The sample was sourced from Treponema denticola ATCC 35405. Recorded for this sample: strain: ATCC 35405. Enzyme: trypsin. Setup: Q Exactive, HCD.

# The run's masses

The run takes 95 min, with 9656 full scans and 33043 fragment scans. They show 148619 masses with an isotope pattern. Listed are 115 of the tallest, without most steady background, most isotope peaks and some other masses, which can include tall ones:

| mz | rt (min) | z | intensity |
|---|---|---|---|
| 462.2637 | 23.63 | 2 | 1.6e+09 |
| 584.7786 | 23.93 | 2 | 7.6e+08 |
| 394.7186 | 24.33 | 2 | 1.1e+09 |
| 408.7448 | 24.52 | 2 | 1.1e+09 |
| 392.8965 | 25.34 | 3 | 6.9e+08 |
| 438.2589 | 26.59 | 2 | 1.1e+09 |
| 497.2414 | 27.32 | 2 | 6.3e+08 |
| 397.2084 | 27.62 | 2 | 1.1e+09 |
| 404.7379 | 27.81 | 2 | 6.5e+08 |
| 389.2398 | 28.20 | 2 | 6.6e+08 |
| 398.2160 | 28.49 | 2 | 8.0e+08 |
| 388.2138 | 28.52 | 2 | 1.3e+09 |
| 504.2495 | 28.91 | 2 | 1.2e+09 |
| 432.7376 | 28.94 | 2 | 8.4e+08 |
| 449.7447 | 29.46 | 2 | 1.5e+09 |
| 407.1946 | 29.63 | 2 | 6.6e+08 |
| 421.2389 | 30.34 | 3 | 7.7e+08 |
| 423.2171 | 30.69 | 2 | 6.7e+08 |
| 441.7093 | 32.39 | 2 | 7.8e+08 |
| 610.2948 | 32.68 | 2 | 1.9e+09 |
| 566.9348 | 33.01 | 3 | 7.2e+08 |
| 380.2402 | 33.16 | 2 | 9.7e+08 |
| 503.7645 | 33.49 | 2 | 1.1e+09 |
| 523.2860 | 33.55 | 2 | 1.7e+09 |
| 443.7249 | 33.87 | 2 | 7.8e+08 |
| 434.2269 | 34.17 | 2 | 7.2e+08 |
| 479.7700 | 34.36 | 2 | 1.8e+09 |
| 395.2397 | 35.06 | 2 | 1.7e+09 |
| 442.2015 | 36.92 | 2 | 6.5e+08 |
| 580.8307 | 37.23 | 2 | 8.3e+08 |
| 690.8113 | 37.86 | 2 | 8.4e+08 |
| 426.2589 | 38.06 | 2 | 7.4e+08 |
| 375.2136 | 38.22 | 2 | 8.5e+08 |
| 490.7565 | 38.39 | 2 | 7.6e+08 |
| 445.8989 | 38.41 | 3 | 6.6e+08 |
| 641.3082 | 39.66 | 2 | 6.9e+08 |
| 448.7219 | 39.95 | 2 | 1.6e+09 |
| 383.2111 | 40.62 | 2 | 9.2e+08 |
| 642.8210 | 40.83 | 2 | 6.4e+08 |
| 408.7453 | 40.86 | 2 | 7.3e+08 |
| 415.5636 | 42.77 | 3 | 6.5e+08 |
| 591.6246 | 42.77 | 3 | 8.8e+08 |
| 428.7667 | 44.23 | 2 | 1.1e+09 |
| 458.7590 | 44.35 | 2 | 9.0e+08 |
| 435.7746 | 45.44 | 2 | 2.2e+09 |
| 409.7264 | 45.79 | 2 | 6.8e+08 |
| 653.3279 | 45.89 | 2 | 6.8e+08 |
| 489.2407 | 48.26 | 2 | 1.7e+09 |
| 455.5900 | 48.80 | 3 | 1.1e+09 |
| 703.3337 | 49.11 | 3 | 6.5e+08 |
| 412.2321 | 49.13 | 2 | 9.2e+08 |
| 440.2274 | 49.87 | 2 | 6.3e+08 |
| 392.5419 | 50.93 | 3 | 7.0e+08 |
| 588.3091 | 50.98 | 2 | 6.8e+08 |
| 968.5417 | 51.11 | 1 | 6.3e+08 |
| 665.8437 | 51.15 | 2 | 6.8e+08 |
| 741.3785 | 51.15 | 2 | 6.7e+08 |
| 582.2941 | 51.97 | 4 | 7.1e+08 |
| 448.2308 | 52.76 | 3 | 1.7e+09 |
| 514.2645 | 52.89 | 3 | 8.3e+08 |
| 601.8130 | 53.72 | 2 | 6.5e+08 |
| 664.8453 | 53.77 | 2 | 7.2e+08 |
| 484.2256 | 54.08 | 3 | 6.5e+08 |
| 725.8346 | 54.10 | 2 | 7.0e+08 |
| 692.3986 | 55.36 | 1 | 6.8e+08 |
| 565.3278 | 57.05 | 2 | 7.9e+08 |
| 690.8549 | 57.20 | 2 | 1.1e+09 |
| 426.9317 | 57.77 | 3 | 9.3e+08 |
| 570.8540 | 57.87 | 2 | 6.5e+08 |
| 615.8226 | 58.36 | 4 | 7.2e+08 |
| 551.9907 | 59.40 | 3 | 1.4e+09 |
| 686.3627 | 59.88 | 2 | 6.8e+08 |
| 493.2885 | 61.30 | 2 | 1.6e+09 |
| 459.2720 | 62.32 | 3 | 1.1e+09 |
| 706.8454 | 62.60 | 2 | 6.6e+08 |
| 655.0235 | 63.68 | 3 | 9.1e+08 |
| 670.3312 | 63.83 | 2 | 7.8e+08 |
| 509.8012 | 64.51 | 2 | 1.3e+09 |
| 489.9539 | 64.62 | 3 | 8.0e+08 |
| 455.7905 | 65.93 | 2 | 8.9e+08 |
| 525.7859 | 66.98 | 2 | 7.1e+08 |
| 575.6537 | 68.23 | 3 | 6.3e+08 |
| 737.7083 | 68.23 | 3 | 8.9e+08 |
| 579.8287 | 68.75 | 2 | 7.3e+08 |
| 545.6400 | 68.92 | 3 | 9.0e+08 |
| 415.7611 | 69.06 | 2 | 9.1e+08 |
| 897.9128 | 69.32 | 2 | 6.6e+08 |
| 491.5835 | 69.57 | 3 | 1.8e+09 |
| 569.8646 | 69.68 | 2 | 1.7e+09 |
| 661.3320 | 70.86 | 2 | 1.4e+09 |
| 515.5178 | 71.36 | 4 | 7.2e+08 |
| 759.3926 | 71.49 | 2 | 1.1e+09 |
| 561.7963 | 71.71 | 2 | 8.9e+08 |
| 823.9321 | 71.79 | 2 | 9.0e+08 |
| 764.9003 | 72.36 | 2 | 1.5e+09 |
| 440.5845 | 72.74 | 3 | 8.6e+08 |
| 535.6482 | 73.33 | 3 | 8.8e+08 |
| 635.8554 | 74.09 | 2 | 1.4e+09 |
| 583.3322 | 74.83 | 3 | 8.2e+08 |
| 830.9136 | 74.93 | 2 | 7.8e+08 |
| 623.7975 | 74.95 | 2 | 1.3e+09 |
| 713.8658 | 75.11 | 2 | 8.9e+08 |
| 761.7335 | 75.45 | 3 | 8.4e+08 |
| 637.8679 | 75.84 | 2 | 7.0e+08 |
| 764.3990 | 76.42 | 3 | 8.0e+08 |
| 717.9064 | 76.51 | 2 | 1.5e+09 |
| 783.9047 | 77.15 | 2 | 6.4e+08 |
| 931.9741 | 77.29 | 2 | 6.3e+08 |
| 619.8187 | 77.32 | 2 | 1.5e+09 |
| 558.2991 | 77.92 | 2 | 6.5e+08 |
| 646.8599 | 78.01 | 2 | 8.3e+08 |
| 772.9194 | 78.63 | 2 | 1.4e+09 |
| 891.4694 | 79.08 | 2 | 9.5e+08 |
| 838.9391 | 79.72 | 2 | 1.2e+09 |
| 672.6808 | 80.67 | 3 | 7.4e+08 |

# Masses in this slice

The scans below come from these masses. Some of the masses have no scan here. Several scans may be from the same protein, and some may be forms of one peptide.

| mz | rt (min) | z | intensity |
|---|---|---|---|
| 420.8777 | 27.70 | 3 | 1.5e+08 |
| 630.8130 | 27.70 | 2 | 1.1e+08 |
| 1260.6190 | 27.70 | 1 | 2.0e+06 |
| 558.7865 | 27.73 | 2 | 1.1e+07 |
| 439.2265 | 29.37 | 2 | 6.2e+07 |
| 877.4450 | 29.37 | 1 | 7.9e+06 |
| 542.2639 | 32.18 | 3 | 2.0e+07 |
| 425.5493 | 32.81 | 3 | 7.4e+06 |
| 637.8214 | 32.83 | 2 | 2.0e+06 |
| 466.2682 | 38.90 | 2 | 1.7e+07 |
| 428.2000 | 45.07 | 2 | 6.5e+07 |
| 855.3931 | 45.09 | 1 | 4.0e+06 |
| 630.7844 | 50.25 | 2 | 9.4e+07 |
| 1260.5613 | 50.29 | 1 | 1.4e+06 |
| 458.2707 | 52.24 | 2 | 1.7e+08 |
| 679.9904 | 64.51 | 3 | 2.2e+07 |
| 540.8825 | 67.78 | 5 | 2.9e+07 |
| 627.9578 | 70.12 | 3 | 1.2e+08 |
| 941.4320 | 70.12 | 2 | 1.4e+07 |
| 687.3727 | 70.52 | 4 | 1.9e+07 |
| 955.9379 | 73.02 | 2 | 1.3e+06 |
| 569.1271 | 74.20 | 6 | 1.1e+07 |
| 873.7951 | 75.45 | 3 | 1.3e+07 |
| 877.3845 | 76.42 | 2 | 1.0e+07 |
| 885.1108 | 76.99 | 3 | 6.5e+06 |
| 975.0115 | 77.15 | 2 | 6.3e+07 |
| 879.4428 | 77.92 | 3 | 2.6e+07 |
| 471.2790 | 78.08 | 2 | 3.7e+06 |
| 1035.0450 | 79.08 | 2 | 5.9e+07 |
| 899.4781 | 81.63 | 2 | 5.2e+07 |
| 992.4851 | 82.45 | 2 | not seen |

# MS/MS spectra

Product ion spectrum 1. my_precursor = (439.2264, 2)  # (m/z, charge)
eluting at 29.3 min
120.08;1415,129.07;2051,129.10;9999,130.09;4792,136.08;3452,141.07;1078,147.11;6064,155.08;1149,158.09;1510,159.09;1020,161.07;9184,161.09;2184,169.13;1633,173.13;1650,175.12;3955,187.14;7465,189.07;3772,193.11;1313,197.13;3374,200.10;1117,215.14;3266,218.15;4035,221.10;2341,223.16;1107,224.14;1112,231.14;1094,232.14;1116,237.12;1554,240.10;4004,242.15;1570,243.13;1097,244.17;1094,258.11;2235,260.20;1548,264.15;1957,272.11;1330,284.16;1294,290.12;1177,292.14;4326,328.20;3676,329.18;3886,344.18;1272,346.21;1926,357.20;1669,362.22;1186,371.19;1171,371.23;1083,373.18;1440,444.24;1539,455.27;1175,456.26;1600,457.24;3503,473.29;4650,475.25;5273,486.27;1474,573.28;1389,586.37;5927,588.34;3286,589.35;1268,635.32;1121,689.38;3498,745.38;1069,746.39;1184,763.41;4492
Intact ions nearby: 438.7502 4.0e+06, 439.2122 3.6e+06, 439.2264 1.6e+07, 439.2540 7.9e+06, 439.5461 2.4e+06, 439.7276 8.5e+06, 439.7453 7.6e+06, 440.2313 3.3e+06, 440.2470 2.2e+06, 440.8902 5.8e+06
Candidate peptides:
#1 GMTLEQAK (0.99)
Identified fragments:
y1 +K	147.11
y2 +A	218.15
y3 +Q	346.21
y4 +E	475.25
y5 +L	588.34
y6 +T	689.38
b2 +GM	189.07
b3 +T	290.12
y1-H2O	129.10
y1-NH3	130.09
y3-H2O	328.20
y3-NH3	329.18
y4-H2O	457.24
b3-H2O	272.11
a2	161.07
internal TLE	344.18
internal LEQ	371.19

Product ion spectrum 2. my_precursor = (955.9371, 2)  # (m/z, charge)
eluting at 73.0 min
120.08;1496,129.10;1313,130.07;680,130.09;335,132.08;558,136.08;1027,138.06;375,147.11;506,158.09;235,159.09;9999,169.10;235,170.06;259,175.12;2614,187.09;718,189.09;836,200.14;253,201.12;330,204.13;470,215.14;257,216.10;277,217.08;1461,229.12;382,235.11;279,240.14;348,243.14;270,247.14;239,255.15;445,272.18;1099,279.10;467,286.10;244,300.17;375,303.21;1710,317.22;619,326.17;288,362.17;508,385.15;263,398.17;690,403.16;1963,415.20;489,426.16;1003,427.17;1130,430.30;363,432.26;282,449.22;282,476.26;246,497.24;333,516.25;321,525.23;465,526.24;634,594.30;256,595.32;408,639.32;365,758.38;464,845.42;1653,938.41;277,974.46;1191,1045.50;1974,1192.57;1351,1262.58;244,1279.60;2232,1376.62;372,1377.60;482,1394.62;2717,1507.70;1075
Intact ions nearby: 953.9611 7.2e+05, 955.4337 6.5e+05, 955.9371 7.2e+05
Candidate peptides:
#1 SEWLDSFAESYYEKR via the M+1 peak (0.99)
Identified fragments:
y1 +R	175.12
y2 +K	303.21
y3 +E	432.26
y4 +Y	595.32
y5 +Y	758.38
y6 +S	845.42
y7 +E	974.46
y8 +A	1045.50
y9 +F	1192.57
y10 +S	1279.60
y11 +D	1394.62
y12 +L	1507.70
b2 +SE	217.08
b3 +W	403.16
b4 +L	516.25
y1-NH3	158.09
y11-H2O	1376.62
y11-NH3	1377.60
b3-H2O	385.15
a2	189.09
internal LD-CO	201.12
internal LD	229.12
internal SF	235.11
internal WL-CO	272.18
internal WL	300.17
internal WLD	415.20
immonium F	120.08
immonium Y	136.08
immonium W	159.09

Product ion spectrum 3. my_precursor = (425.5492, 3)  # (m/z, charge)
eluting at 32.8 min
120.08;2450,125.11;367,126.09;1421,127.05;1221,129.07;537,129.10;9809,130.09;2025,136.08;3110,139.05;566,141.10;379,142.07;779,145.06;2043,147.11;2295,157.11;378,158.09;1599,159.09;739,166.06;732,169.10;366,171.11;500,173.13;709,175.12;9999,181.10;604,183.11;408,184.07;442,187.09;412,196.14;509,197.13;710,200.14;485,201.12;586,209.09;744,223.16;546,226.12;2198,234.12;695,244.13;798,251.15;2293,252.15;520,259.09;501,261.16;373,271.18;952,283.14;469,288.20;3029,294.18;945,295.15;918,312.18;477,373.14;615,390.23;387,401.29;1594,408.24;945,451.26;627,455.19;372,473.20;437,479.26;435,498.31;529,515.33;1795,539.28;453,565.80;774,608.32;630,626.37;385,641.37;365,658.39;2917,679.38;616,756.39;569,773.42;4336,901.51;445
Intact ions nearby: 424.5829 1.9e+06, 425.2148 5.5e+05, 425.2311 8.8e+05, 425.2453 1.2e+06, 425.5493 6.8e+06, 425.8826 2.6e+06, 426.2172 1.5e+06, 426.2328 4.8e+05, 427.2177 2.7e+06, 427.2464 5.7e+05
Candidate peptides:
#1 GSGGDKDE(+14.02)NILR (0.90)
Identified fragments:
y1 +R	175.12
y2 +L	288.20
y3 +I	401.29
y4 +N	515.33
y5 +E(+14.02)	658.39
y6 +D	773.42
y7 +K	901.51
y7^2	451.26
y10^2 +GGD	565.80
b2 +GS	145.06
y1-H2O	157.11
y1-NH3	158.09
y2-NH3	271.18
y4-NH3	498.31
y5-NH3	641.37
y6-NH3	756.39
b2-H2O	127.05
b3-H2O	184.07
internal DK	244.13
internal DE(+14.02)	259.09
internal DE(+14.02)N	373.14

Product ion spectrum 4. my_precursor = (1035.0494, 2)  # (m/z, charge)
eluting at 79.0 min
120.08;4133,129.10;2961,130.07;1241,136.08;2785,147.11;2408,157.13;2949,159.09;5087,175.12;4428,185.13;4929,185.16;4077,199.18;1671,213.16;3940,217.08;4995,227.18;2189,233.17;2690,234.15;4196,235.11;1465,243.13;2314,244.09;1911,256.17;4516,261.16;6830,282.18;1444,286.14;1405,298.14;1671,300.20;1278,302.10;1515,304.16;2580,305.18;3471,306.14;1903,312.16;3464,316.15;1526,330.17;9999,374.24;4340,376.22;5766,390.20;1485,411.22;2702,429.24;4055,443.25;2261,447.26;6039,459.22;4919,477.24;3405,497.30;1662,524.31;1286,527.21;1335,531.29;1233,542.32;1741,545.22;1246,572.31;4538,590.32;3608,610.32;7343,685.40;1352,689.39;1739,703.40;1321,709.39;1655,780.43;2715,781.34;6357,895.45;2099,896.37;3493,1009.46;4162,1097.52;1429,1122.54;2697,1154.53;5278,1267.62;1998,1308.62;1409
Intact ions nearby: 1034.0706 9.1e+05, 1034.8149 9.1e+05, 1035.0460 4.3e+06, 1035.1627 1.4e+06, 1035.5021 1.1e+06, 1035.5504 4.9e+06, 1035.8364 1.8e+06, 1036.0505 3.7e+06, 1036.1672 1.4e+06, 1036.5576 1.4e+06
Candidate peptides:
#1 LVSELFLIGSDDAVYAAASK (0.99)
Identified fragments:
y1 +K	147.11
y2 +S	234.15
y3 +A	305.18
y4 +A	376.22
y5 +A	447.26
y6 +Y	610.32
y7 +V	709.39
y8 +A	780.43
y9 +D	895.45
y11 +SD	1097.52
y12 +G	1154.53
y13 +I	1267.62
b2 +LV	213.16
b3 +S	300.20
b4 +E	429.24
b5 +L	542.32
b6 +F	689.39
y1-H2O	129.10
b3-H2O	282.18
b4-H2O	411.22
b5-H2O	524.31
a2	185.16
internal DAV	286.14
internal VSE-H2O	298.14
internal DDA	302.10
internal YAA	306.14
internal SEL-H2O	312.16
internal VSE	316.15
internal SEL	330.17
internal LFL	374.24
internal ELF	390.20
internal SELF	477.24
immonium F	120.08
immonium Y	136.08

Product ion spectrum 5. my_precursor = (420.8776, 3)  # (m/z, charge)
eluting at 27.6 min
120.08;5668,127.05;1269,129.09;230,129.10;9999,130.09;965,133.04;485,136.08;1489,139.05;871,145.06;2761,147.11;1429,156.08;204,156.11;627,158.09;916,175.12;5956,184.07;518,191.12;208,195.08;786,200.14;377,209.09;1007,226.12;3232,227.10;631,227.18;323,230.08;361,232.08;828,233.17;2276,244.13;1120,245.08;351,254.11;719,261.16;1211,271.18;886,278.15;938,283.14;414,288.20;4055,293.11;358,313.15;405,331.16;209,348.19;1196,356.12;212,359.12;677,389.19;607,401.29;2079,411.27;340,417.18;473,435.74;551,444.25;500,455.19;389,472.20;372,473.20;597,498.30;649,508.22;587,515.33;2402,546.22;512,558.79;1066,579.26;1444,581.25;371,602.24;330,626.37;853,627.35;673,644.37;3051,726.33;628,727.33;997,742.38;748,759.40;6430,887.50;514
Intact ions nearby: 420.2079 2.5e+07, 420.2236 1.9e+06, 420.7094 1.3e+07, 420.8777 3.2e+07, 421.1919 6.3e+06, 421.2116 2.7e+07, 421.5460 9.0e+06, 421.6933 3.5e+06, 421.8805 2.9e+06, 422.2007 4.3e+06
Relative to scan 3, the neutral mass is about 14.01 Da lighter. Shared peaks include that scan's b2, y1, y2, y3 and y4. Shifted by that mass, divided by the ion's charge: that scan's y5 to 644.37, y6 to 759.40, y7 to 887.50, y7^2 to 444.25, y10^2 to 558.79.
Candidate peptides:
#1 GSGGDKDENILR (0.99)
Identified fragments:
y1 +R	175.12
y2 +L	288.20
y3 +I	401.29
y4 +N	515.33
y5 +E	644.37
y6 +D	759.40
y7 +K	887.50
y7^2	444.25
y10^2 +GGD	558.79
b2 +GS	145.06
y1-NH3	158.09
y2-NH3	271.18
y4-NH3	498.30
y5-H2O	626.37
y5-NH3	627.35
y6-NH3	742.38
y7-NH3^2	435.74
b2-H2O	127.05
b3-H2O	184.07
b5-H2O	356.12
internal IL	227.18
internal GGD	230.08
internal DK	244.13
internal DE	245.08
internal DEN	359.12
internal DENI	472.20

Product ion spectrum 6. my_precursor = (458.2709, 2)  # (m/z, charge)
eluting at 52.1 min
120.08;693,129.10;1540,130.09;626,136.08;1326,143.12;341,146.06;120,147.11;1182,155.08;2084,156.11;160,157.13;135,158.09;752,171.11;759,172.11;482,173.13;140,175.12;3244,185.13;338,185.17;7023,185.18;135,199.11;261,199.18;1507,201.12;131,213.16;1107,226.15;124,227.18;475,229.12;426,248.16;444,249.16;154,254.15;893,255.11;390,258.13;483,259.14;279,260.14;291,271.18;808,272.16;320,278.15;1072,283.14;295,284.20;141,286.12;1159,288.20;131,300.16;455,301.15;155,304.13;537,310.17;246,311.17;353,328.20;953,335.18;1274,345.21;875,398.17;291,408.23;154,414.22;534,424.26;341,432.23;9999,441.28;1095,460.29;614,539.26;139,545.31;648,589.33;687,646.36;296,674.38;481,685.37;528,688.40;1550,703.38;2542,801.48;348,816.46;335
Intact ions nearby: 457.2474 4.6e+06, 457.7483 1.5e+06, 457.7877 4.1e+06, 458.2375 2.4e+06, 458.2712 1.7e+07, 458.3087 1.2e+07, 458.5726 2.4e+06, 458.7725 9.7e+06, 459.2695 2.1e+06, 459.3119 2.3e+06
Candidate peptides:
#1 VIGTLPGMK (0.99)
Identified fragments:
y1 +K	147.11
y2 +M	278.15
y3 +G	335.18
y4 +P	432.23
y5 +L	545.31
y6 +T	646.36
y7 +G	703.38
y8 +I	816.46
b2 +VI	213.16
y1-H2O	129.10
y1-NH3	130.09
y2-H2O	260.14
y4-H2O	414.22
y7-H2O	685.37
a2	185.17
internal IG-CO	143.12
internal PG	155.08
internal IG	171.11
internal IGT-H2O	254.15
internal IGT	272.16
internal PGM	286.12

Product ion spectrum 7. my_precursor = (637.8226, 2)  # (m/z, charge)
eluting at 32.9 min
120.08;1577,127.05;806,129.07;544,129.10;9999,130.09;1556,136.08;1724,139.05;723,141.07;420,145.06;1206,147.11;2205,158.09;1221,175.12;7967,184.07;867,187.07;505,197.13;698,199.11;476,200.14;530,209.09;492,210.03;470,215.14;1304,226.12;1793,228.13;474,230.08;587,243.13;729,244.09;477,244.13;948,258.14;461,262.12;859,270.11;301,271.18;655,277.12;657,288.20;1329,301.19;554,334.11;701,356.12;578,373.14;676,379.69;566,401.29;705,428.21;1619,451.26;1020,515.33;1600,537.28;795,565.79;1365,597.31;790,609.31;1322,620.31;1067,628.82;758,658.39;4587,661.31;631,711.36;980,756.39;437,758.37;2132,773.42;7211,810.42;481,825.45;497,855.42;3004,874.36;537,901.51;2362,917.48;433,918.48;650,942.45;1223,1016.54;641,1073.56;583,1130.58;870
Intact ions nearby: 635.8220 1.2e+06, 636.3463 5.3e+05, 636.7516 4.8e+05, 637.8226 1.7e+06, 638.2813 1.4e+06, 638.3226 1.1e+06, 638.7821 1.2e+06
Same neutral mass as scan 3, at another charge and at about the same time. Shared peaks include scan 3's y2, y3, y4, y5, y6, y7, y7^2 and y10^2.
Candidate peptides:
#1 GSGGDKDE(+14.02)NILR (0.90)
Identified fragments:
y1 +R	175.12
y2 +L	288.20
y3 +I	401.29
y4 +N	515.33
y5 +E(+14.02)	658.39
y6 +D	773.42
y7 +K	901.51
y7^2	451.26
y8 +D	1016.54
y9 +G	1073.56
y9^2	537.28
y10 +G	1130.58
y10^2	565.79
y11^2 +S	609.31
b2 +GS	145.06
b9	874.36
y1-NH3	158.09
y2-NH3	271.18
y6-NH3	756.39
b2-H2O	127.05
b3-H2O	184.07
b5-H2O	356.12
prec-H2O^2	628.82
internal NI-CO	200.14
internal NI	228.13
internal GGD	230.08
internal DK	244.13
internal DE(+14.02)N	373.14

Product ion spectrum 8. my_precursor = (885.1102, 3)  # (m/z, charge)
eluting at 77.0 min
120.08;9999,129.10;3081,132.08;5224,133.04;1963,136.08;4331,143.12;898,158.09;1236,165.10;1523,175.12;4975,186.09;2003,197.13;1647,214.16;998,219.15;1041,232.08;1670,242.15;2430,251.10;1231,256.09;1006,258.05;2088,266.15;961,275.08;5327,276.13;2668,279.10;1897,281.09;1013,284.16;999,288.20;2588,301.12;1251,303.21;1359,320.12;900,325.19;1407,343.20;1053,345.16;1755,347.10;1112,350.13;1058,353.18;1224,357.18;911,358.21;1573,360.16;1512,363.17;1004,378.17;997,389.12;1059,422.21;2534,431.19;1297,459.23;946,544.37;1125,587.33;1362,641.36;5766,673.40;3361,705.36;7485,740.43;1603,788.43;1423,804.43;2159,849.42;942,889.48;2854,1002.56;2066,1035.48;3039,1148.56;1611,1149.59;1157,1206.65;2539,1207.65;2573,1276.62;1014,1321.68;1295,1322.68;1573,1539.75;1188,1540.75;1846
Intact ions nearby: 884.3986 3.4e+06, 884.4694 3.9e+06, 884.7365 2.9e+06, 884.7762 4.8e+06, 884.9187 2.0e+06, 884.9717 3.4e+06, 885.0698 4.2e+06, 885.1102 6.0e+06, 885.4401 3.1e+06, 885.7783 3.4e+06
Candidate peptides:
#1 KPDFVFDGEIQLDC(+57.02)AIVPSVM(+15.99)QK via the M+1 peak (0.90)
Identified fragments:
y3 +M(+15.99)QK	422.21
y6 +PSV	705.36
y6^2	353.18
y7 +V	804.43
b7	849.42
b9 +GE	1035.48
b10 +I	1148.56
b11 +Q	1276.62
y1-H2O	129.10
y3-CH4SO	358.21
y6-CH4SO	641.36
y7-CH4SO	740.43
internal VPS-H2O	266.15
internal VPS	284.16
internal FDG	320.12
internal C(+57.02)AI	345.16
internal DC(+57.02)A	347.10
internal QLD	357.18
internal PDF	360.16
internal PDFV	459.23
immonium F	120.08
immonium C(cam)	133.04

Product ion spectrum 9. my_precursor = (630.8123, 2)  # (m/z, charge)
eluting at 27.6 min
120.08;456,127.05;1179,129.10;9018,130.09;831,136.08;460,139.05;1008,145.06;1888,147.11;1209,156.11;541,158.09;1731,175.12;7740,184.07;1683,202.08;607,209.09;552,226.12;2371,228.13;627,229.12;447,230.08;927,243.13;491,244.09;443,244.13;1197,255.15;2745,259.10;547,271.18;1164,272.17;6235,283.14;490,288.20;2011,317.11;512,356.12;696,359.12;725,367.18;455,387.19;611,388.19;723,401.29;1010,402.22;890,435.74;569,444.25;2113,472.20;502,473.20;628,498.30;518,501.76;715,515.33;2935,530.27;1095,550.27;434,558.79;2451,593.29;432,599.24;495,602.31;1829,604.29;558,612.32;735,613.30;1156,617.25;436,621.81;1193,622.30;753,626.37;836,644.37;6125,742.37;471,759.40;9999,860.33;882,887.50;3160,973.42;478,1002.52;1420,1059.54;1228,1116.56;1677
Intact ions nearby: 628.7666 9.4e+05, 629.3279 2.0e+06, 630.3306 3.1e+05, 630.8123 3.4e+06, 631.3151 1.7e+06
Same neutral mass as scan 5, at another charge and at about the same time. Shared peaks include scan 5's y2, y3, y4, y5, y6, y7, y7^2 and y10^2.
Candidate peptides:
#1 GSGGDKDENILR (0.99)
Identified fragments:
y1 +R	175.12
y2 +L	288.20
y3 +I	401.29
y4 +N	515.33
y5 +E	644.37
y6 +D	759.40
y7 +K	887.50
y7^2	444.25
y8 +D	1002.52
y8^2	501.76
y9 +G	1059.54
y9^2	530.27
y10 +G	1116.56
y10^2	558.79
y11^2 +S	602.31
b2 +GS	145.06
b3 +G	202.08
b4 +G	259.10
b7 +DKD	617.25
b9 +EN	860.33
b10 +I	973.42
y1-NH3	158.09
y2-NH3	271.18
y4-NH3	498.30
y5-H2O	626.37
y6-NH3	742.37
y7-NH3^2	435.74
y10-NH3^2	550.27
y11-H2O^2	593.29
b2-H2O	127.05
b3-H2O	184.07
b5-H2O	356.12
b7-H2O	599.24
prec-H2O^2	621.81
prec-NH3^2	622.30
internal NI	228.13
internal GGD	230.08
internal EN	244.09
internal DK	244.13
internal SGGD	317.11
internal DEN	359.12
internal DENI	472.20

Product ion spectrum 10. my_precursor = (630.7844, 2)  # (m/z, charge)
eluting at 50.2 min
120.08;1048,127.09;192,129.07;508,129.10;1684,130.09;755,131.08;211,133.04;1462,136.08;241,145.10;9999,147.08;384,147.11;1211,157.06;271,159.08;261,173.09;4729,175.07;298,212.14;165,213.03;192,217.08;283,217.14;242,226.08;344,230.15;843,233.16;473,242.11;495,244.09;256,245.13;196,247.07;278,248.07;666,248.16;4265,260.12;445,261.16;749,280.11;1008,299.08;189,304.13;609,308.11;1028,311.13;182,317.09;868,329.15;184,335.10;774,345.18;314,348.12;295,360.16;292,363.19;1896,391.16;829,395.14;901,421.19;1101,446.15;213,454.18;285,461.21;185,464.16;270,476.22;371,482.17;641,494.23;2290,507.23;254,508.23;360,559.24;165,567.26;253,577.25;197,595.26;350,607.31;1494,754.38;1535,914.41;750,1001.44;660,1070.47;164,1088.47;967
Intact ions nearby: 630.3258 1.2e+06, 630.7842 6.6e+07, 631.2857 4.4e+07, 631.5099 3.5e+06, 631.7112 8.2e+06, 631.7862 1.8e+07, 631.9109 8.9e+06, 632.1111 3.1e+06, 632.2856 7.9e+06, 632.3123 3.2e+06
Candidate peptides:
#1 TASSC(+57.02)FLMDTK (0.99)
Identified fragments:
y1 +K	147.11
y2 +T	248.16
y3 +D	363.19
y4 +M	494.23
y5 +L	607.31
y6 +F	754.38
y7 +C(+57.02)	914.41
y8 +S	1001.44
y9 +S	1088.47
b2 +TA	173.09
b3 +S	260.12
y1-H2O	129.10
y1-NH3	130.09
y2-H2O	230.15
y3-H2O	345.18
y4-H2O	476.22
y9-H2O	1070.47
b3-H2O	242.11
b4-H2O	329.15
a2	145.10
internal AS-CO	131.08
internal SS-CO	147.08
internal SS-H2O	157.06
internal AS	159.08
internal SS	175.07
internal DT	217.08
internal LM-CO	217.14
internal FL-CO	233.16
internal LM	245.13
internal MD	247.07
internal SC(+57.02)	248.07
internal FL	261.16
internal C(+57.02)F-CO	280.11
internal C(+57.02)F	308.11
internal SSC(+57.02)-H2O	317.09
internal SSC(+57.02)	335.10
internal MDT	348.12
internal LMD	360.16
internal SC(+57.02)F	395.14
internal C(+57.02)FL	421.19
internal LMDT	461.21
internal SSC(+57.02)F	482.17
internal FLMD	507.23
internal SC(+57.02)FL	508.23
immonium F	120.08
immonium C(cam)	133.04

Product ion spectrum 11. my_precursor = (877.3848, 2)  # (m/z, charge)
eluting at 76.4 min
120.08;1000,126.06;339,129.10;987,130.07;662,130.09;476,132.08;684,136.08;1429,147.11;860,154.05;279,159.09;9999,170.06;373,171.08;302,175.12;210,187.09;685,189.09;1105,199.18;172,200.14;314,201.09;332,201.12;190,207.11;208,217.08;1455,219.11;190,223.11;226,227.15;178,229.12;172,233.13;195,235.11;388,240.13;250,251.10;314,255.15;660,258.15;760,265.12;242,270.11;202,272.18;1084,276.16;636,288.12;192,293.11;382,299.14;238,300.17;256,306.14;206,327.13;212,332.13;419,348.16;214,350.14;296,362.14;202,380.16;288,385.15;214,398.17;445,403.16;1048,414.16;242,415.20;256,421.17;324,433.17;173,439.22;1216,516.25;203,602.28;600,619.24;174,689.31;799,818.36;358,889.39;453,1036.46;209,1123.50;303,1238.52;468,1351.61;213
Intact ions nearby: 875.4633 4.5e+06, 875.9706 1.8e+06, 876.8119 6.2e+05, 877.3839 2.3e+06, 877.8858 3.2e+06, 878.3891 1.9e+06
Candidate peptides:
#1 SEWLDSFAESYYEK (0.99)
Identified fragments:
y1 +K	147.11
y2 +E	276.16
y3 +Y	439.22
y4 +Y	602.28
y5 +S	689.31
y6 +E	818.36
y7 +A	889.39
y8 +F	1036.46
y9 +S	1123.50
y10 +D	1238.52
y11 +L	1351.61
b2 +SE	217.08
b3 +W	403.16
b4 +L	516.25
y1-H2O	129.10
y1-NH3	130.09
y2-H2O	258.15
b3-H2O	385.15
a2	189.09
internal AE	201.09
internal LD-CO	201.12
internal SF-CO	207.11
internal FA	219.11
internal SY-CO	223.11
internal LD	229.12
internal SF	235.11
internal SY	251.10
internal YE-CO	265.12
internal WL-CO	272.18
internal AES	288.12
internal YE	293.11
internal YY-CO	299.14
internal WL	300.17
internal SFA	306.14
internal YY	327.13
internal DSF-H2O	332.13
internal FAE	348.16
internal DSF	350.14
internal SYY	414.16
internal DSFA	421.17
immonium F	120.08
immonium Y	136.08
immonium W	159.09

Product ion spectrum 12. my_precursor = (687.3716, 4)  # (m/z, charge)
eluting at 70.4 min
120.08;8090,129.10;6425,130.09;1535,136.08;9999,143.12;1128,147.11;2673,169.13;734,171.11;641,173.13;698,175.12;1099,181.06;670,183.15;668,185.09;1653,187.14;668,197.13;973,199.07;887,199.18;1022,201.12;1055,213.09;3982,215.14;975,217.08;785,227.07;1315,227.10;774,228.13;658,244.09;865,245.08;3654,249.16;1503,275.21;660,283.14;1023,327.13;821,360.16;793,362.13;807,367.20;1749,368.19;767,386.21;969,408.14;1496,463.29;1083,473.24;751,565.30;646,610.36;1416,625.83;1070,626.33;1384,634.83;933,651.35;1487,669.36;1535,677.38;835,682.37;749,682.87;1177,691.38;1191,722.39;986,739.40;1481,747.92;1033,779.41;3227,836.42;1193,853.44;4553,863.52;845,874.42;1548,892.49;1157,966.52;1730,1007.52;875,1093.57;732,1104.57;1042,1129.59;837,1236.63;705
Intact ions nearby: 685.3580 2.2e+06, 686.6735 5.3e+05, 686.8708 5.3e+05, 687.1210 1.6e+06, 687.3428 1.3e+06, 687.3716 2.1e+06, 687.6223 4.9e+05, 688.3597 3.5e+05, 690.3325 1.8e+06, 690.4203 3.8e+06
Candidate peptides:
#1 KAADSPVKGQANTLIFPDLGAGNIGYK via the M+1 peak (0.99)
Identified fragments:
y1 +K	147.11
y3 +GY	367.20
y6 +GNI	651.35
y7 +A	722.39
y8 +G	779.41
y9 +L	892.49
y10 +D	1007.52
y11 +P	1104.57
y12^2 +F	626.33
y13^2 +I	682.87
y14^2 +L	739.40
b4	386.21
b5 +S	473.24
b7 +PV	669.36
b13^2	634.83
b14^2 +L	691.38
b15^2 +I	747.92
y1-H2O	129.10
y1-NH3	130.09
b4-H2O	368.19
b4-NH3^2	185.09
b13-H2O^2	625.83
b14-H2O^2	682.37
internal LG-CO	143.12
internal PV-CO	169.13
internal LG	171.11
internal TL-CO	187.14
internal PV	197.13
internal PD	213.09
internal TL	215.14
internal NI	228.13
internal FPD	360.16
immonium F	120.08
immonium Y	136.08

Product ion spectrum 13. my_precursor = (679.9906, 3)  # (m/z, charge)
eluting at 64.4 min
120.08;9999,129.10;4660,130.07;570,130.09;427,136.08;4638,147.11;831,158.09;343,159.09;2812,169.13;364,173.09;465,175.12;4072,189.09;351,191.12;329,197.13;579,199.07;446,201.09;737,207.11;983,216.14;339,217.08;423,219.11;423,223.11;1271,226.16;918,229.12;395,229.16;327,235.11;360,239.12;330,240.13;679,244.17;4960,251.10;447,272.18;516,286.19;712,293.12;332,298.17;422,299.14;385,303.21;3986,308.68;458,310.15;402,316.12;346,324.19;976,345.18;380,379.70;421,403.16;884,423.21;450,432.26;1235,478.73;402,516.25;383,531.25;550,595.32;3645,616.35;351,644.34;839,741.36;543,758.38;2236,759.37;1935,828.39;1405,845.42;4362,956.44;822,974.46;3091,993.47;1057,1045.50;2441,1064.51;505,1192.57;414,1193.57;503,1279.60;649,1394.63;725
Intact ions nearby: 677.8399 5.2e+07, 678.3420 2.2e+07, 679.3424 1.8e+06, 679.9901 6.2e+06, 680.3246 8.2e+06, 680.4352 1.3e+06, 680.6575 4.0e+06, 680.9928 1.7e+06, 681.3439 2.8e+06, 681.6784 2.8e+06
Candidate peptides:
#1 KSEWLDSFAESYYEKR (0.99)
Identified fragments:
y1 +R	175.12
y2 +K	303.21
y3 +E	432.26
y4 +Y	595.32
y4^2	298.17
y5 +Y	758.38
y5^2	379.70
y6 +S	845.42
y6^2	423.21
y7 +E	974.46
y8 +A	1045.50
y9 +F	1192.57
y10 +S	1279.60
y11 +D	1394.63
b2 +KS	216.14
b3 +E	345.18
b3^2	173.09
b4 +W	531.25
b5 +L	644.34
b6 +D	759.37
b8 +SF	993.47
b9 +A	1064.51
y1-NH3	158.09
y2-NH3	286.19
y7-H2O	956.44
y7-H2O^2	478.73
b6-H2O	741.36
b7-H2O	828.39
a5	616.35
internal SE-CO	189.09
internal FA-CO	191.12
internal SE-H2O	199.07
internal AE	201.09
internal SF-CO	207.11
internal SE	217.08
internal FA	219.11
internal SY-CO	223.11
internal LD	229.12
internal SF	235.11
internal SY	251.10
internal YE	293.12
internal SEW	403.16
internal SEWL	516.25
immonium F	120.08
immonium Y	136.08
immonium W	159.09
y9+i	1193.57

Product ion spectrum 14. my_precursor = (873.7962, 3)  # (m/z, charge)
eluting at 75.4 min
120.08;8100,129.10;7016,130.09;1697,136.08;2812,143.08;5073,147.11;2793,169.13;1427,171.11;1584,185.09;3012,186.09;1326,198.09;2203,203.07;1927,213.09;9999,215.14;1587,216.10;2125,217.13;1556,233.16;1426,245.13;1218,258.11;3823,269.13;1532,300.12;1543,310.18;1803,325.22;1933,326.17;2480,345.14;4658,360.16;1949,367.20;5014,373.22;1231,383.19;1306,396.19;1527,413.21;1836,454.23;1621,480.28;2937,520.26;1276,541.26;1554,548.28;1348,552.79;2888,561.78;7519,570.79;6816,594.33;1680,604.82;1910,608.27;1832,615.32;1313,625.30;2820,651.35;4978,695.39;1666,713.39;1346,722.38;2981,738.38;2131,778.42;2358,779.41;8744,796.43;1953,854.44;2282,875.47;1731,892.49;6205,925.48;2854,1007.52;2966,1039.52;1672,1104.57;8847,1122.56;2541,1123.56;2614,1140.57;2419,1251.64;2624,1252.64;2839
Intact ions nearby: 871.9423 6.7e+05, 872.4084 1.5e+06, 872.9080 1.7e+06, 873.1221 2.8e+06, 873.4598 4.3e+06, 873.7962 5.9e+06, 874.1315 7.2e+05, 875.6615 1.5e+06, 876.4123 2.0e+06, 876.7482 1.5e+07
Candidate peptides:
#1 AADSPVKGQANTLIFPDLGAGNIGYK via the M+2 peak (0.99)
Identified fragments:
y1 +K	147.11
y2 +Y	310.18
y3 +G	367.20
y4 +I	480.28
y5 +N	594.33
y6 +G	651.35
y7 +A	722.38
y8 +G	779.41
y9 +L	892.49
y10 +D	1007.52
y11 +P	1104.57
y11^2	552.79
y12 +F	1251.64
b2 +AA	143.08
b3 +D	258.11
b4 +S	345.14
b6 +PV	541.26
b9 +KGQ	854.44
b10 +A	925.48
b11 +N	1039.52
b11^2	520.26
b12 +T	1140.57
b12^2	570.79
y1-H2O	129.10
y1-NH3	130.09
b10-H2O^2	454.23
b12-H2O	1122.56
b12-H2O^2	561.78
internal LG	171.11
internal SP	185.09
internal GQ	186.09
internal NT-H2O	198.09
internal DS	203.07
internal PD	213.09
internal TL	215.14
internal NT	216.10
internal FP-CO	217.13
internal FP	245.13
internal PVK	325.22
internal PDL	326.17
internal FPD	360.16
internal PDLG	383.19
immonium F	120.08
immonium Y	136.08
b12-H2O+i	1123.56
y12+i	1252.64

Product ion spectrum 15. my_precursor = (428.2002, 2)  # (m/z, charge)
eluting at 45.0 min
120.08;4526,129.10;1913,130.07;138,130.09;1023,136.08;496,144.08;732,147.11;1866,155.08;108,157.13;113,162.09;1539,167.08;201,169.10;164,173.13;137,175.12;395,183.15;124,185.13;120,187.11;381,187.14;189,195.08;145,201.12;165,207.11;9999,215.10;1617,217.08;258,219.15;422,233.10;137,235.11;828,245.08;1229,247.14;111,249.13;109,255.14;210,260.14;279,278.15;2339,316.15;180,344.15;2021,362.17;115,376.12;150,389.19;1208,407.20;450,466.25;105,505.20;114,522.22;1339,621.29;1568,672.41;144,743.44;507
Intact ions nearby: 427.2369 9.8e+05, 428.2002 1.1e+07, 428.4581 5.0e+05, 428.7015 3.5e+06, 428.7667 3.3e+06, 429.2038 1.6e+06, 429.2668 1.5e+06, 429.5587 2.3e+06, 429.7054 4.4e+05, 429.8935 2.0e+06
Candidate peptides:
#1 SFVDEMK (0.99)
Identified fragments:
y1 +K	147.11
y2 +M	278.15
y3 +E	407.20
y4 +D	522.22
y5 +V	621.29
b2 +SF	235.11
y1-H2O	129.10
y1-NH3	130.09
y2-H2O	260.14
y3-H2O	389.19
y4-NH3	505.20
a2	207.11
internal VD-CO	187.11
internal VD	215.10
internal DE-CO	217.08
internal FV-CO	219.15
internal DE	245.08
internal FV	247.14
internal VDE	344.15
internal FVD	362.17
internal DEM	376.12
immonium F	120.08

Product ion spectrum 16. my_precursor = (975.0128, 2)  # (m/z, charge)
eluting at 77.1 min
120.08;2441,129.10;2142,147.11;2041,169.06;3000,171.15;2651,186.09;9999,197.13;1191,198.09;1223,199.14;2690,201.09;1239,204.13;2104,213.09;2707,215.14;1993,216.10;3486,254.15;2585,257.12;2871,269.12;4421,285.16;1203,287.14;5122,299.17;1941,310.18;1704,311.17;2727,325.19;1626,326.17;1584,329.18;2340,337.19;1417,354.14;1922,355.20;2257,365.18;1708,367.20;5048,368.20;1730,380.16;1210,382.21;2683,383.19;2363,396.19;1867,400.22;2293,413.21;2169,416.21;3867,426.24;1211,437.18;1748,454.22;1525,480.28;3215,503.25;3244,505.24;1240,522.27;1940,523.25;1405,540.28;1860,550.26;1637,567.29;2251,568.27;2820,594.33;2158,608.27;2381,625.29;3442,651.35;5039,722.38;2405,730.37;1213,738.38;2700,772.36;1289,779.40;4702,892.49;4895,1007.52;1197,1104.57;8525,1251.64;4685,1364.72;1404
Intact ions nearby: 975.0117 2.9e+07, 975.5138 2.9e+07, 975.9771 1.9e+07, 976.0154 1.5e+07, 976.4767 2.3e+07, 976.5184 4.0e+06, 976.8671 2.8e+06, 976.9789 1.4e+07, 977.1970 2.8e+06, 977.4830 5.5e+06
Candidate peptides:
#1 GQANTLIFPDLGAGNIGYK (0.99)
Identified fragments:
y1 +K	147.11
y2 +Y	310.18
y3 +G	367.20
y4 +I	480.28
y5 +N	594.33
y6 +G	651.35
y7 +A	722.38
y8 +G	779.40
y9 +L	892.49
y10 +D	1007.52
y11 +P	1104.57
y12 +F	1251.64
y13 +I	1364.72
b2 +GQ	186.09
b3 +A	257.12
y1-H2O	129.10
b2-NH3	169.06
b4-NH3	354.14
b6-H2O	567.29
b6-NH3	568.27
internal TL-H2O	197.13
internal NT-H2O	198.09
internal PD	213.09
internal TL	215.14
internal NT	216.10
internal ANT-H2O	269.12
internal GNI	285.16
internal ANT	287.14
internal LGAG	299.17
internal NTL-H2O	311.17
internal PDL	326.17
internal NTL	329.18
internal PDLG	383.19
internal ANTL	400.22
immonium F	120.08

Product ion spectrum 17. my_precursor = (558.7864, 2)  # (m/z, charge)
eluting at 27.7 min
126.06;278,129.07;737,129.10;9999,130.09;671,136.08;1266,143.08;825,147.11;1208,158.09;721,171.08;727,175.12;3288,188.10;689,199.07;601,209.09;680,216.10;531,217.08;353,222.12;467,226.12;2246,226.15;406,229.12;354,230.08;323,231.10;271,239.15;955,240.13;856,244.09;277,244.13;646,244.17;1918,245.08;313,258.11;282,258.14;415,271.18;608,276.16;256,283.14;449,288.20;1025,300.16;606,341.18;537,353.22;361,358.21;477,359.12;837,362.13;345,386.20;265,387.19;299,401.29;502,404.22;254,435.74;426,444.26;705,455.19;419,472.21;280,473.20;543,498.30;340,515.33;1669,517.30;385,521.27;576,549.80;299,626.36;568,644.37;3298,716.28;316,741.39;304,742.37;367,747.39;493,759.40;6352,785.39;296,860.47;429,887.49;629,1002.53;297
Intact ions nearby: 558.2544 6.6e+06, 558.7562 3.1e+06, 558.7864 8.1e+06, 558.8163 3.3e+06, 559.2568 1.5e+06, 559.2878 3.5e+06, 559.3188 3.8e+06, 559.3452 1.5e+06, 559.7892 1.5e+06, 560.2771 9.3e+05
Compared with scan 9, the neutral mass is about 144.05 Da lighter. The two peak together, so the shorter may have broken off the longer in the ion source. Shared peaks include that scan's y1, y2, y3, y4, y5, y6, y7 and y7^2. Shifted by that mass: scan 9's b7 to 473.20 (b5 here), b9 to 716.28 (b7 here).
Candidate peptides:
#1 GGDKDENILR (0.99)
Identified fragments:
y1 +R	175.12
y2 +L	288.20
y3 +I	401.29
y4 +N	515.33
y5 +E	644.37
y6 +D	759.40
y7 +K	887.49
y7^2	444.26
b3 +GGD	230.08
b5 +KD	473.20
b7 +EN	716.28
y1-NH3	158.09
y2-NH3	271.18
y4-NH3	498.30
y5-H2O	626.36
y6-H2O	741.39
y6-NH3	742.37
y7-NH3^2	435.74
y9-H2O^2	521.27
b5-H2O	455.19
internal EN-CO	216.10
internal DE-CO	217.08
internal EN	244.09
internal DK	244.13
internal DE	245.08
internal DEN	359.12
internal DENI	472.21

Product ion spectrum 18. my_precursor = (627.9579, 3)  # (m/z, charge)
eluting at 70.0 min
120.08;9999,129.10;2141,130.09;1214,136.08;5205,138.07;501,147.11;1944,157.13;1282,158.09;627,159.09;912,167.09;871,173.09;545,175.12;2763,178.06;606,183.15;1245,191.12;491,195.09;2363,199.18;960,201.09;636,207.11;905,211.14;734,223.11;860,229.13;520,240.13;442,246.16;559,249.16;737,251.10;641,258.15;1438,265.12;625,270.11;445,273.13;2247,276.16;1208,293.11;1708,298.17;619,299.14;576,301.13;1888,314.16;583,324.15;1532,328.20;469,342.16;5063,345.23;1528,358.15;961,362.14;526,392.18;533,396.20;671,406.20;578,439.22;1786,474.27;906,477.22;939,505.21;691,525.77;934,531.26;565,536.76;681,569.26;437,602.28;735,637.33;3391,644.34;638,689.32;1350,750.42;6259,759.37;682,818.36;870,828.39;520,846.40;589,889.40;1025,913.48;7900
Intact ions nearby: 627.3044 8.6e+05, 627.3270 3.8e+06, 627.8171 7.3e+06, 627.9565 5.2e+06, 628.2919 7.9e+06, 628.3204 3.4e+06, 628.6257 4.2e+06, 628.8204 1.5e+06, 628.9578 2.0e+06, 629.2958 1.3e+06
Against scan 11, this peptide measures about 128.10 Da heavier. The peaks in common include scan 11's y1, y2, y3, y4, y5, y6 and y7. Shifted by that mass: scan 11's b3 to 531.26 (b4 here), b4 to 644.34 (b5 here).
Candidate peptides:
#1 KSEWLDSFAESYYEK (0.99)
Identified fragments:
y1 +K	147.11
y2 +E	276.16
y3 +Y	439.22
y4 +Y	602.28
y5 +S	689.32
y6 +E	818.36
y7 +A	889.40
b3^2 +KSE	173.09
b4 +W	531.26
b5 +L	644.34
b6 +D	759.37
b7 +S	846.40
y1-H2O	129.10
y1-NH3	130.09
y2-H2O	258.15
b5-NH3^2	314.16
b7-H2O	828.39
immonium F	120.08
immonium Y	136.08
immonium W	159.09

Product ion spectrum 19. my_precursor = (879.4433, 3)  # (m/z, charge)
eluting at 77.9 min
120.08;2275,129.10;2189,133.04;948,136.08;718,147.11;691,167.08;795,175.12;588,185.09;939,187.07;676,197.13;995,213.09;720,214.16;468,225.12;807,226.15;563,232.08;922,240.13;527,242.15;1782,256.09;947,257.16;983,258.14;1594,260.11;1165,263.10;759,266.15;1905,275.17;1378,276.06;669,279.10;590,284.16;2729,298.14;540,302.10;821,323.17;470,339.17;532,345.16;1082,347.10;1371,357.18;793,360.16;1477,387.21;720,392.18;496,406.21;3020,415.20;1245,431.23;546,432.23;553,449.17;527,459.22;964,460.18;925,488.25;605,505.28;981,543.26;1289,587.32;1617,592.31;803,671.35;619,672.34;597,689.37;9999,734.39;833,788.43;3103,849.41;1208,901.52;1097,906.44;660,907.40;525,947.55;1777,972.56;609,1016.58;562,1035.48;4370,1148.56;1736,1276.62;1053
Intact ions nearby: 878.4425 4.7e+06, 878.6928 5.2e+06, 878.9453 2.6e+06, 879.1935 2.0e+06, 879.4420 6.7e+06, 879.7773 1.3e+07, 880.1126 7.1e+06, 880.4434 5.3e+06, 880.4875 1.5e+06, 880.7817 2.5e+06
Candidate peptides:
#1 KPDFVFDGEIQLDC(+57.02)AIVPSVMQK (0.99)
Identified fragments:
y1 +K	147.11
y2 +Q	275.17
y3 +M	406.21
y4 +V	505.28
y5 +S	592.31
y6 +P	689.37
y7 +V	788.43
y8 +I	901.52
y9 +A	972.56
b2 +KP	226.15
b4 +DF	488.25
b5 +V	587.32
b6 +F	734.39
b7 +D	849.41
b8 +G	906.44
b9 +E	1035.48
b10 +I	1148.56
b11 +Q	1276.62
y1-H2O	129.10
y2-H2O	257.16
y2-NH3	258.14
y6-H2O	671.35
y6-NH3	672.34
b3-H2O	323.17
internal PS-H2O	167.08
internal PS	185.09
internal GE	187.07
internal VP	197.13
internal PD	213.09
internal IQ-CO	214.16
internal C(+57.02)A	232.08
internal IQ	242.15
internal MQ	260.11
internal DF	263.10
internal VPS-H2O	266.15
internal DC(+57.02)	276.06
internal VPS	284.16
internal DGE	302.10
internal DC(+57.02)A	347.10
internal QLD	357.18
internal PDF	360.16
internal PSVM	415.20
internal FDGE	449.17
internal PDFV	459.22
internal PSVMQ	543.26
immonium F	120.08
immonium C(cam)	133.04

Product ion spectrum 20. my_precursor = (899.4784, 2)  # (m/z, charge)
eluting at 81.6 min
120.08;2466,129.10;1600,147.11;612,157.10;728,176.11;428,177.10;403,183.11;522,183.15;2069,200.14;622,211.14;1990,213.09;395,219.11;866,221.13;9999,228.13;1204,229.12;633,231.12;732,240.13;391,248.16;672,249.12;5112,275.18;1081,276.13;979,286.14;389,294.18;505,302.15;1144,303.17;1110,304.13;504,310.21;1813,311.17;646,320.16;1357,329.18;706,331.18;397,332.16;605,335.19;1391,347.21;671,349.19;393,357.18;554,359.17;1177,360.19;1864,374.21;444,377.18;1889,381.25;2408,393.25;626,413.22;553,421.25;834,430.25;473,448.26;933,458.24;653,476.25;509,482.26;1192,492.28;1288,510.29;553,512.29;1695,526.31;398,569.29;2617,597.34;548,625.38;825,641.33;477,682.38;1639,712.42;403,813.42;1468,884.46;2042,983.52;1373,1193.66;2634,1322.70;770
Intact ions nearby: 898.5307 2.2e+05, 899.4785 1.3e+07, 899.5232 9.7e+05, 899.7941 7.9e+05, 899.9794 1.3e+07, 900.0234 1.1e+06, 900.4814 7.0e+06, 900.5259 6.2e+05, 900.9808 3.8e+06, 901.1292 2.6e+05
Candidate peptides:
#1 TFAGVEPIVAMLSFSTK (0.99)
Identified fragments:
y1 +K	147.11
y2 +T	248.16
y3 +S	335.19
y4 +F	482.26
y5 +S	569.29
y6 +L	682.38
y7 +M	813.42
y8 +A	884.46
y9 +V	983.52
y11 +PI	1193.66
y11^2	597.34
y12 +E	1322.70
b2 +TF	249.12
b3 +A	320.16
b4 +G	377.18
b5 +V	476.25
y1-H2O	129.10
b2-H2O	231.12
b3-H2O	302.15
b4-H2O	359.17
b5-H2O	458.24
a2	221.13
a4	349.19
a5	448.26
internal GV	157.10
internal PI-CO	183.15
internal PI	211.14
internal FA	219.11
internal AGV	228.13
internal VE	229.12
internal FAG	276.13
internal GVE	286.14
internal PIV	310.21
internal AGVE	357.18
internal PIVA	381.25
internal PIVAM	512.29
internal PIVAML	625.38
immonium F	120.08

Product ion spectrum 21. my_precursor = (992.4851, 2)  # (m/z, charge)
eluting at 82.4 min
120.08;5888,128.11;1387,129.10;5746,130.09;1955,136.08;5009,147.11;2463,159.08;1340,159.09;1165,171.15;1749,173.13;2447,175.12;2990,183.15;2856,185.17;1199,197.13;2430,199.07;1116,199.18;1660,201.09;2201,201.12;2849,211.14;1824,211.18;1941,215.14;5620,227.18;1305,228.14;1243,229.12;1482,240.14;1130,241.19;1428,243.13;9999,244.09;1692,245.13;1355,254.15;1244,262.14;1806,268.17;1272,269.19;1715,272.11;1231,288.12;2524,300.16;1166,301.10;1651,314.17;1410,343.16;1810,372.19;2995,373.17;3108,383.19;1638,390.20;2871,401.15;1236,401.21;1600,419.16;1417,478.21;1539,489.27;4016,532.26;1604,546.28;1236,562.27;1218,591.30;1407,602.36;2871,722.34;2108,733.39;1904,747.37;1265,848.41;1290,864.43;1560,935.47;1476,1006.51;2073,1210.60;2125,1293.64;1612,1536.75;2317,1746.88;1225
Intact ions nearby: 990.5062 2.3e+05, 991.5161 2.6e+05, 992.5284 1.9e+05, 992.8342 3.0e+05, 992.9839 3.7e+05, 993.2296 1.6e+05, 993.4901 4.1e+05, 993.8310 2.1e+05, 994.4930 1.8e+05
Candidate peptides:
#1 IEMSAELGFAAMMLVQDK (0.99)
Identified fragments:
y1 +K	147.11
y2 +D	262.14
y3 +Q	390.20
y4 +V	489.27
y5 +L	602.36
y6 +M	733.39
y7 +M	864.43
y8 +A	935.47
y9 +A	1006.51
y11 +GF	1210.60
b2 +IE	243.13
y1-H2O	129.10
y1-NH3	130.09
y3-H2O	372.19
y3-NH3	373.17
a2	215.14
internal SAE	288.12
internal ELG	300.16
internal AEL	314.17
internal VQD	343.16
internal SAEL	401.21
internal EMSA	419.16
immonium F	120.08

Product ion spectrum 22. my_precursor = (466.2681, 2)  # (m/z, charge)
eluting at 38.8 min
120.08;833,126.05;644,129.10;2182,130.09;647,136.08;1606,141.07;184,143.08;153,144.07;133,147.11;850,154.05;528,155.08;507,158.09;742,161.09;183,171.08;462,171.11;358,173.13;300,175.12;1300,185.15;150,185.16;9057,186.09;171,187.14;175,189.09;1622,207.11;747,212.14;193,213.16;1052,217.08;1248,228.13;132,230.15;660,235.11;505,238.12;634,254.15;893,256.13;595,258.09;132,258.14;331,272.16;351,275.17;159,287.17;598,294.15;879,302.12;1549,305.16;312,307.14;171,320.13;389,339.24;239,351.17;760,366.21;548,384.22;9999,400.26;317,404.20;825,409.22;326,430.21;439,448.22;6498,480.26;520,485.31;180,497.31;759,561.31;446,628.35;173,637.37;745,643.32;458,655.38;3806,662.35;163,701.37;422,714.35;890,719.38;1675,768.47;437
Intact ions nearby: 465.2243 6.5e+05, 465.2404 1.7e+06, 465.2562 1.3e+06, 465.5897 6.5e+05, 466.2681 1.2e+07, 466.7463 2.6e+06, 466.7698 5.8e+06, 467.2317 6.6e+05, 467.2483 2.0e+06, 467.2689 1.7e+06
Compared with scan 6, the neutral mass is about 15.99 Da heavier. Shared peaks include scan 6's b2 and y1. Shifted by that mass: that scan's y2 to 294.15, y3 to 351.17, y4 to 448.22, y5 to 561.31, y6 to 662.35.
Candidate peptides:
#1 VIGTLPGM(+15.99)K (0.99)
Identified fragments:
y1 +K	147.11
y2 +M(+15.99)	294.15
y3 +G	351.17
y4 +P	448.22
y5 +L	561.31
y6 +T	662.35
y7 +G	719.38
b2 +VI	213.16
y1-H2O	129.10
y1-NH3	130.09
y2-CH4SO	230.15
y3-CH4SO	287.17
y4-CH4SO	384.22
y4-H2O	430.21
y5-CH4SO	497.31
y7-CH4SO	655.38
y7-H2O	701.37
a2	185.16
internal IGT-H2O	254.15
internal IGT	272.16
internal PGM(+15.99)	302.12

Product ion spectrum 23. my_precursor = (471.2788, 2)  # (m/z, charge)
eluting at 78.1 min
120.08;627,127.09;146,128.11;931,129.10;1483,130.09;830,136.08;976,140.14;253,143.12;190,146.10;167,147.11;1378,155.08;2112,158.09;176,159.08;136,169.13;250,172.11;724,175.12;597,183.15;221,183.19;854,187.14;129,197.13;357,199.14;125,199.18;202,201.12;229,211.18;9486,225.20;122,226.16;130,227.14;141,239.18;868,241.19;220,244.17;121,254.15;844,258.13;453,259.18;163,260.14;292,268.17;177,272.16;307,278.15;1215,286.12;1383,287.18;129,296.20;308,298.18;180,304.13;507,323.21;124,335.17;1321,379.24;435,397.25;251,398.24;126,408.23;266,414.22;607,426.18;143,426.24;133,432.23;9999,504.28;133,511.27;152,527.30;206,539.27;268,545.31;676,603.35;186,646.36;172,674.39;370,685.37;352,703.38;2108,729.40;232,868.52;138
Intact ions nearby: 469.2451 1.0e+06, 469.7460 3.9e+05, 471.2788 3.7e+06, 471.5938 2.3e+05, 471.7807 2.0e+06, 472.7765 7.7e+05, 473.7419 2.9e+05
Against scan 6, this peptide measures about 26.02 Da heavier. The peaks in common include that scan's y1, y2, y3, y4, y5, y6 and y7. Moved by the same mass: that scan's b2 to 239.18.
Candidate peptides:
#1 (+26.02)-VIGTLPGMK (0.90)
Identified fragments:
y1 +K	147.11
y2 +M	278.15
y3 +G	335.17
y4 +P	432.23
y5 +L	545.31
y6 +T	646.36
y7 +G	703.38
b2 +(+26.02)-VI	239.18
b3 +G	296.20
b4 +T	397.25
y1-H2O	129.10
y1-NH3	130.09
y2-H2O	260.14
y4-H2O	414.22
y7-H2O	685.37
b4-H2O	379.24
a2	211.18
internal PG-CO	127.09
internal PG	155.08
internal GT	159.08
internal IGT-H2O	254.15
internal LPG	268.17
internal IGT	272.16
internal PGM	286.12

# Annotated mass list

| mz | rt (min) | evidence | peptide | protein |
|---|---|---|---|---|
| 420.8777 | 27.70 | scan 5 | GSGGDKDENILR | pta |
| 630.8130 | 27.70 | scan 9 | GSGGDKDENILR | pta |
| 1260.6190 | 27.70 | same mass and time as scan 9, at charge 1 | GSGGDKDENILR | pta |
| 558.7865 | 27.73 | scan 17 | GGDKDENILR | pta |
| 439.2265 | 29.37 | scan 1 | GMTLEQAK | pta |
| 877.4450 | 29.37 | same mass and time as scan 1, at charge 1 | GMTLEQAK | pta |
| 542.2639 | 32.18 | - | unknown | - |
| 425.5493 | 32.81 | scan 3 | GSGGDKDE(+14.02)NILR | pta |
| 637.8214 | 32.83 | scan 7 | GSGGDKDE(+14.02)NILR | pta |
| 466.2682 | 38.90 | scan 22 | VIGTLPGM(+15.99)K | pta |
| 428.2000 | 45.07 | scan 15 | SFVDEMK | pta |
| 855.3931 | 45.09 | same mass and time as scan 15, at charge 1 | SFVDEMK | pta |
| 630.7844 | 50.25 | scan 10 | TASSC(+57.02)FLMDTK | pta |
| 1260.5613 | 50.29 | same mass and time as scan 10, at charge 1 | TASSC(+57.02)FLMDTK | pta |
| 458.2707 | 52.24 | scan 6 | VIGTLPGMK | pta |
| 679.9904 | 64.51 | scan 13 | KSEWLDSFAESYYEKR | pta |
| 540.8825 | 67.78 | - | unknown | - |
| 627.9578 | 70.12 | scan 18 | KSEWLDSFAESYYEK | pta |
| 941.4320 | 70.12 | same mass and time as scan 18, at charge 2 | KSEWLDSFAESYYEK | pta |
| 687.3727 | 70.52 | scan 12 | KAADSPVKGQANTLIFPDLGAGNIGYK via the M+1 peak | pta |
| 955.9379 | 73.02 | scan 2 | SEWLDSFAESYYEKR via the M+1 peak | pta |
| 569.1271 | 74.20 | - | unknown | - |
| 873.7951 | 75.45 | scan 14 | AADSPVKGQANTLIFPDLGAGNIGYK via the M+2 peak | pta |
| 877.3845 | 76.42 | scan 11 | SEWLDSFAESYYEK | pta |
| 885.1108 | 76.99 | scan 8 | KPDFVFDGEIQLDC(+57.02)AIVPSVM(+15.99)QK via the M+1 peak | pta |
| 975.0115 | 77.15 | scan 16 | GQANTLIFPDLGAGNIGYK | pta |
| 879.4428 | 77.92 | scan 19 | KPDFVFDGEIQLDC(+57.02)AIVPSVMQK | pta |
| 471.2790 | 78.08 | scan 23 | (+26.02)-VIGTLPGMK | pta |
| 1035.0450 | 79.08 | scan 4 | LVSELFLIGSDDAVYAAASK | pta |
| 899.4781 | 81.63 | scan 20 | TFAGVEPIVAMLSFSTK | pta |
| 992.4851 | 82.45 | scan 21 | IEMSAELGFAAMMLVQDK | pta |

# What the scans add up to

- Scans 1, 2, 3, 4, 5, 6, 7, 8, 9, 10, 11, 12, 13, 14, 15, 16, 17, 18, 19, 20, 21, 22 and 23: 17 peptides of Phosphate acetyltransferase (pta, Q73RP3). These scans cover residues 2-8, 40-59, 74-89, 93-118, 140-159, 198-226 and 238-287 of its 335 residues.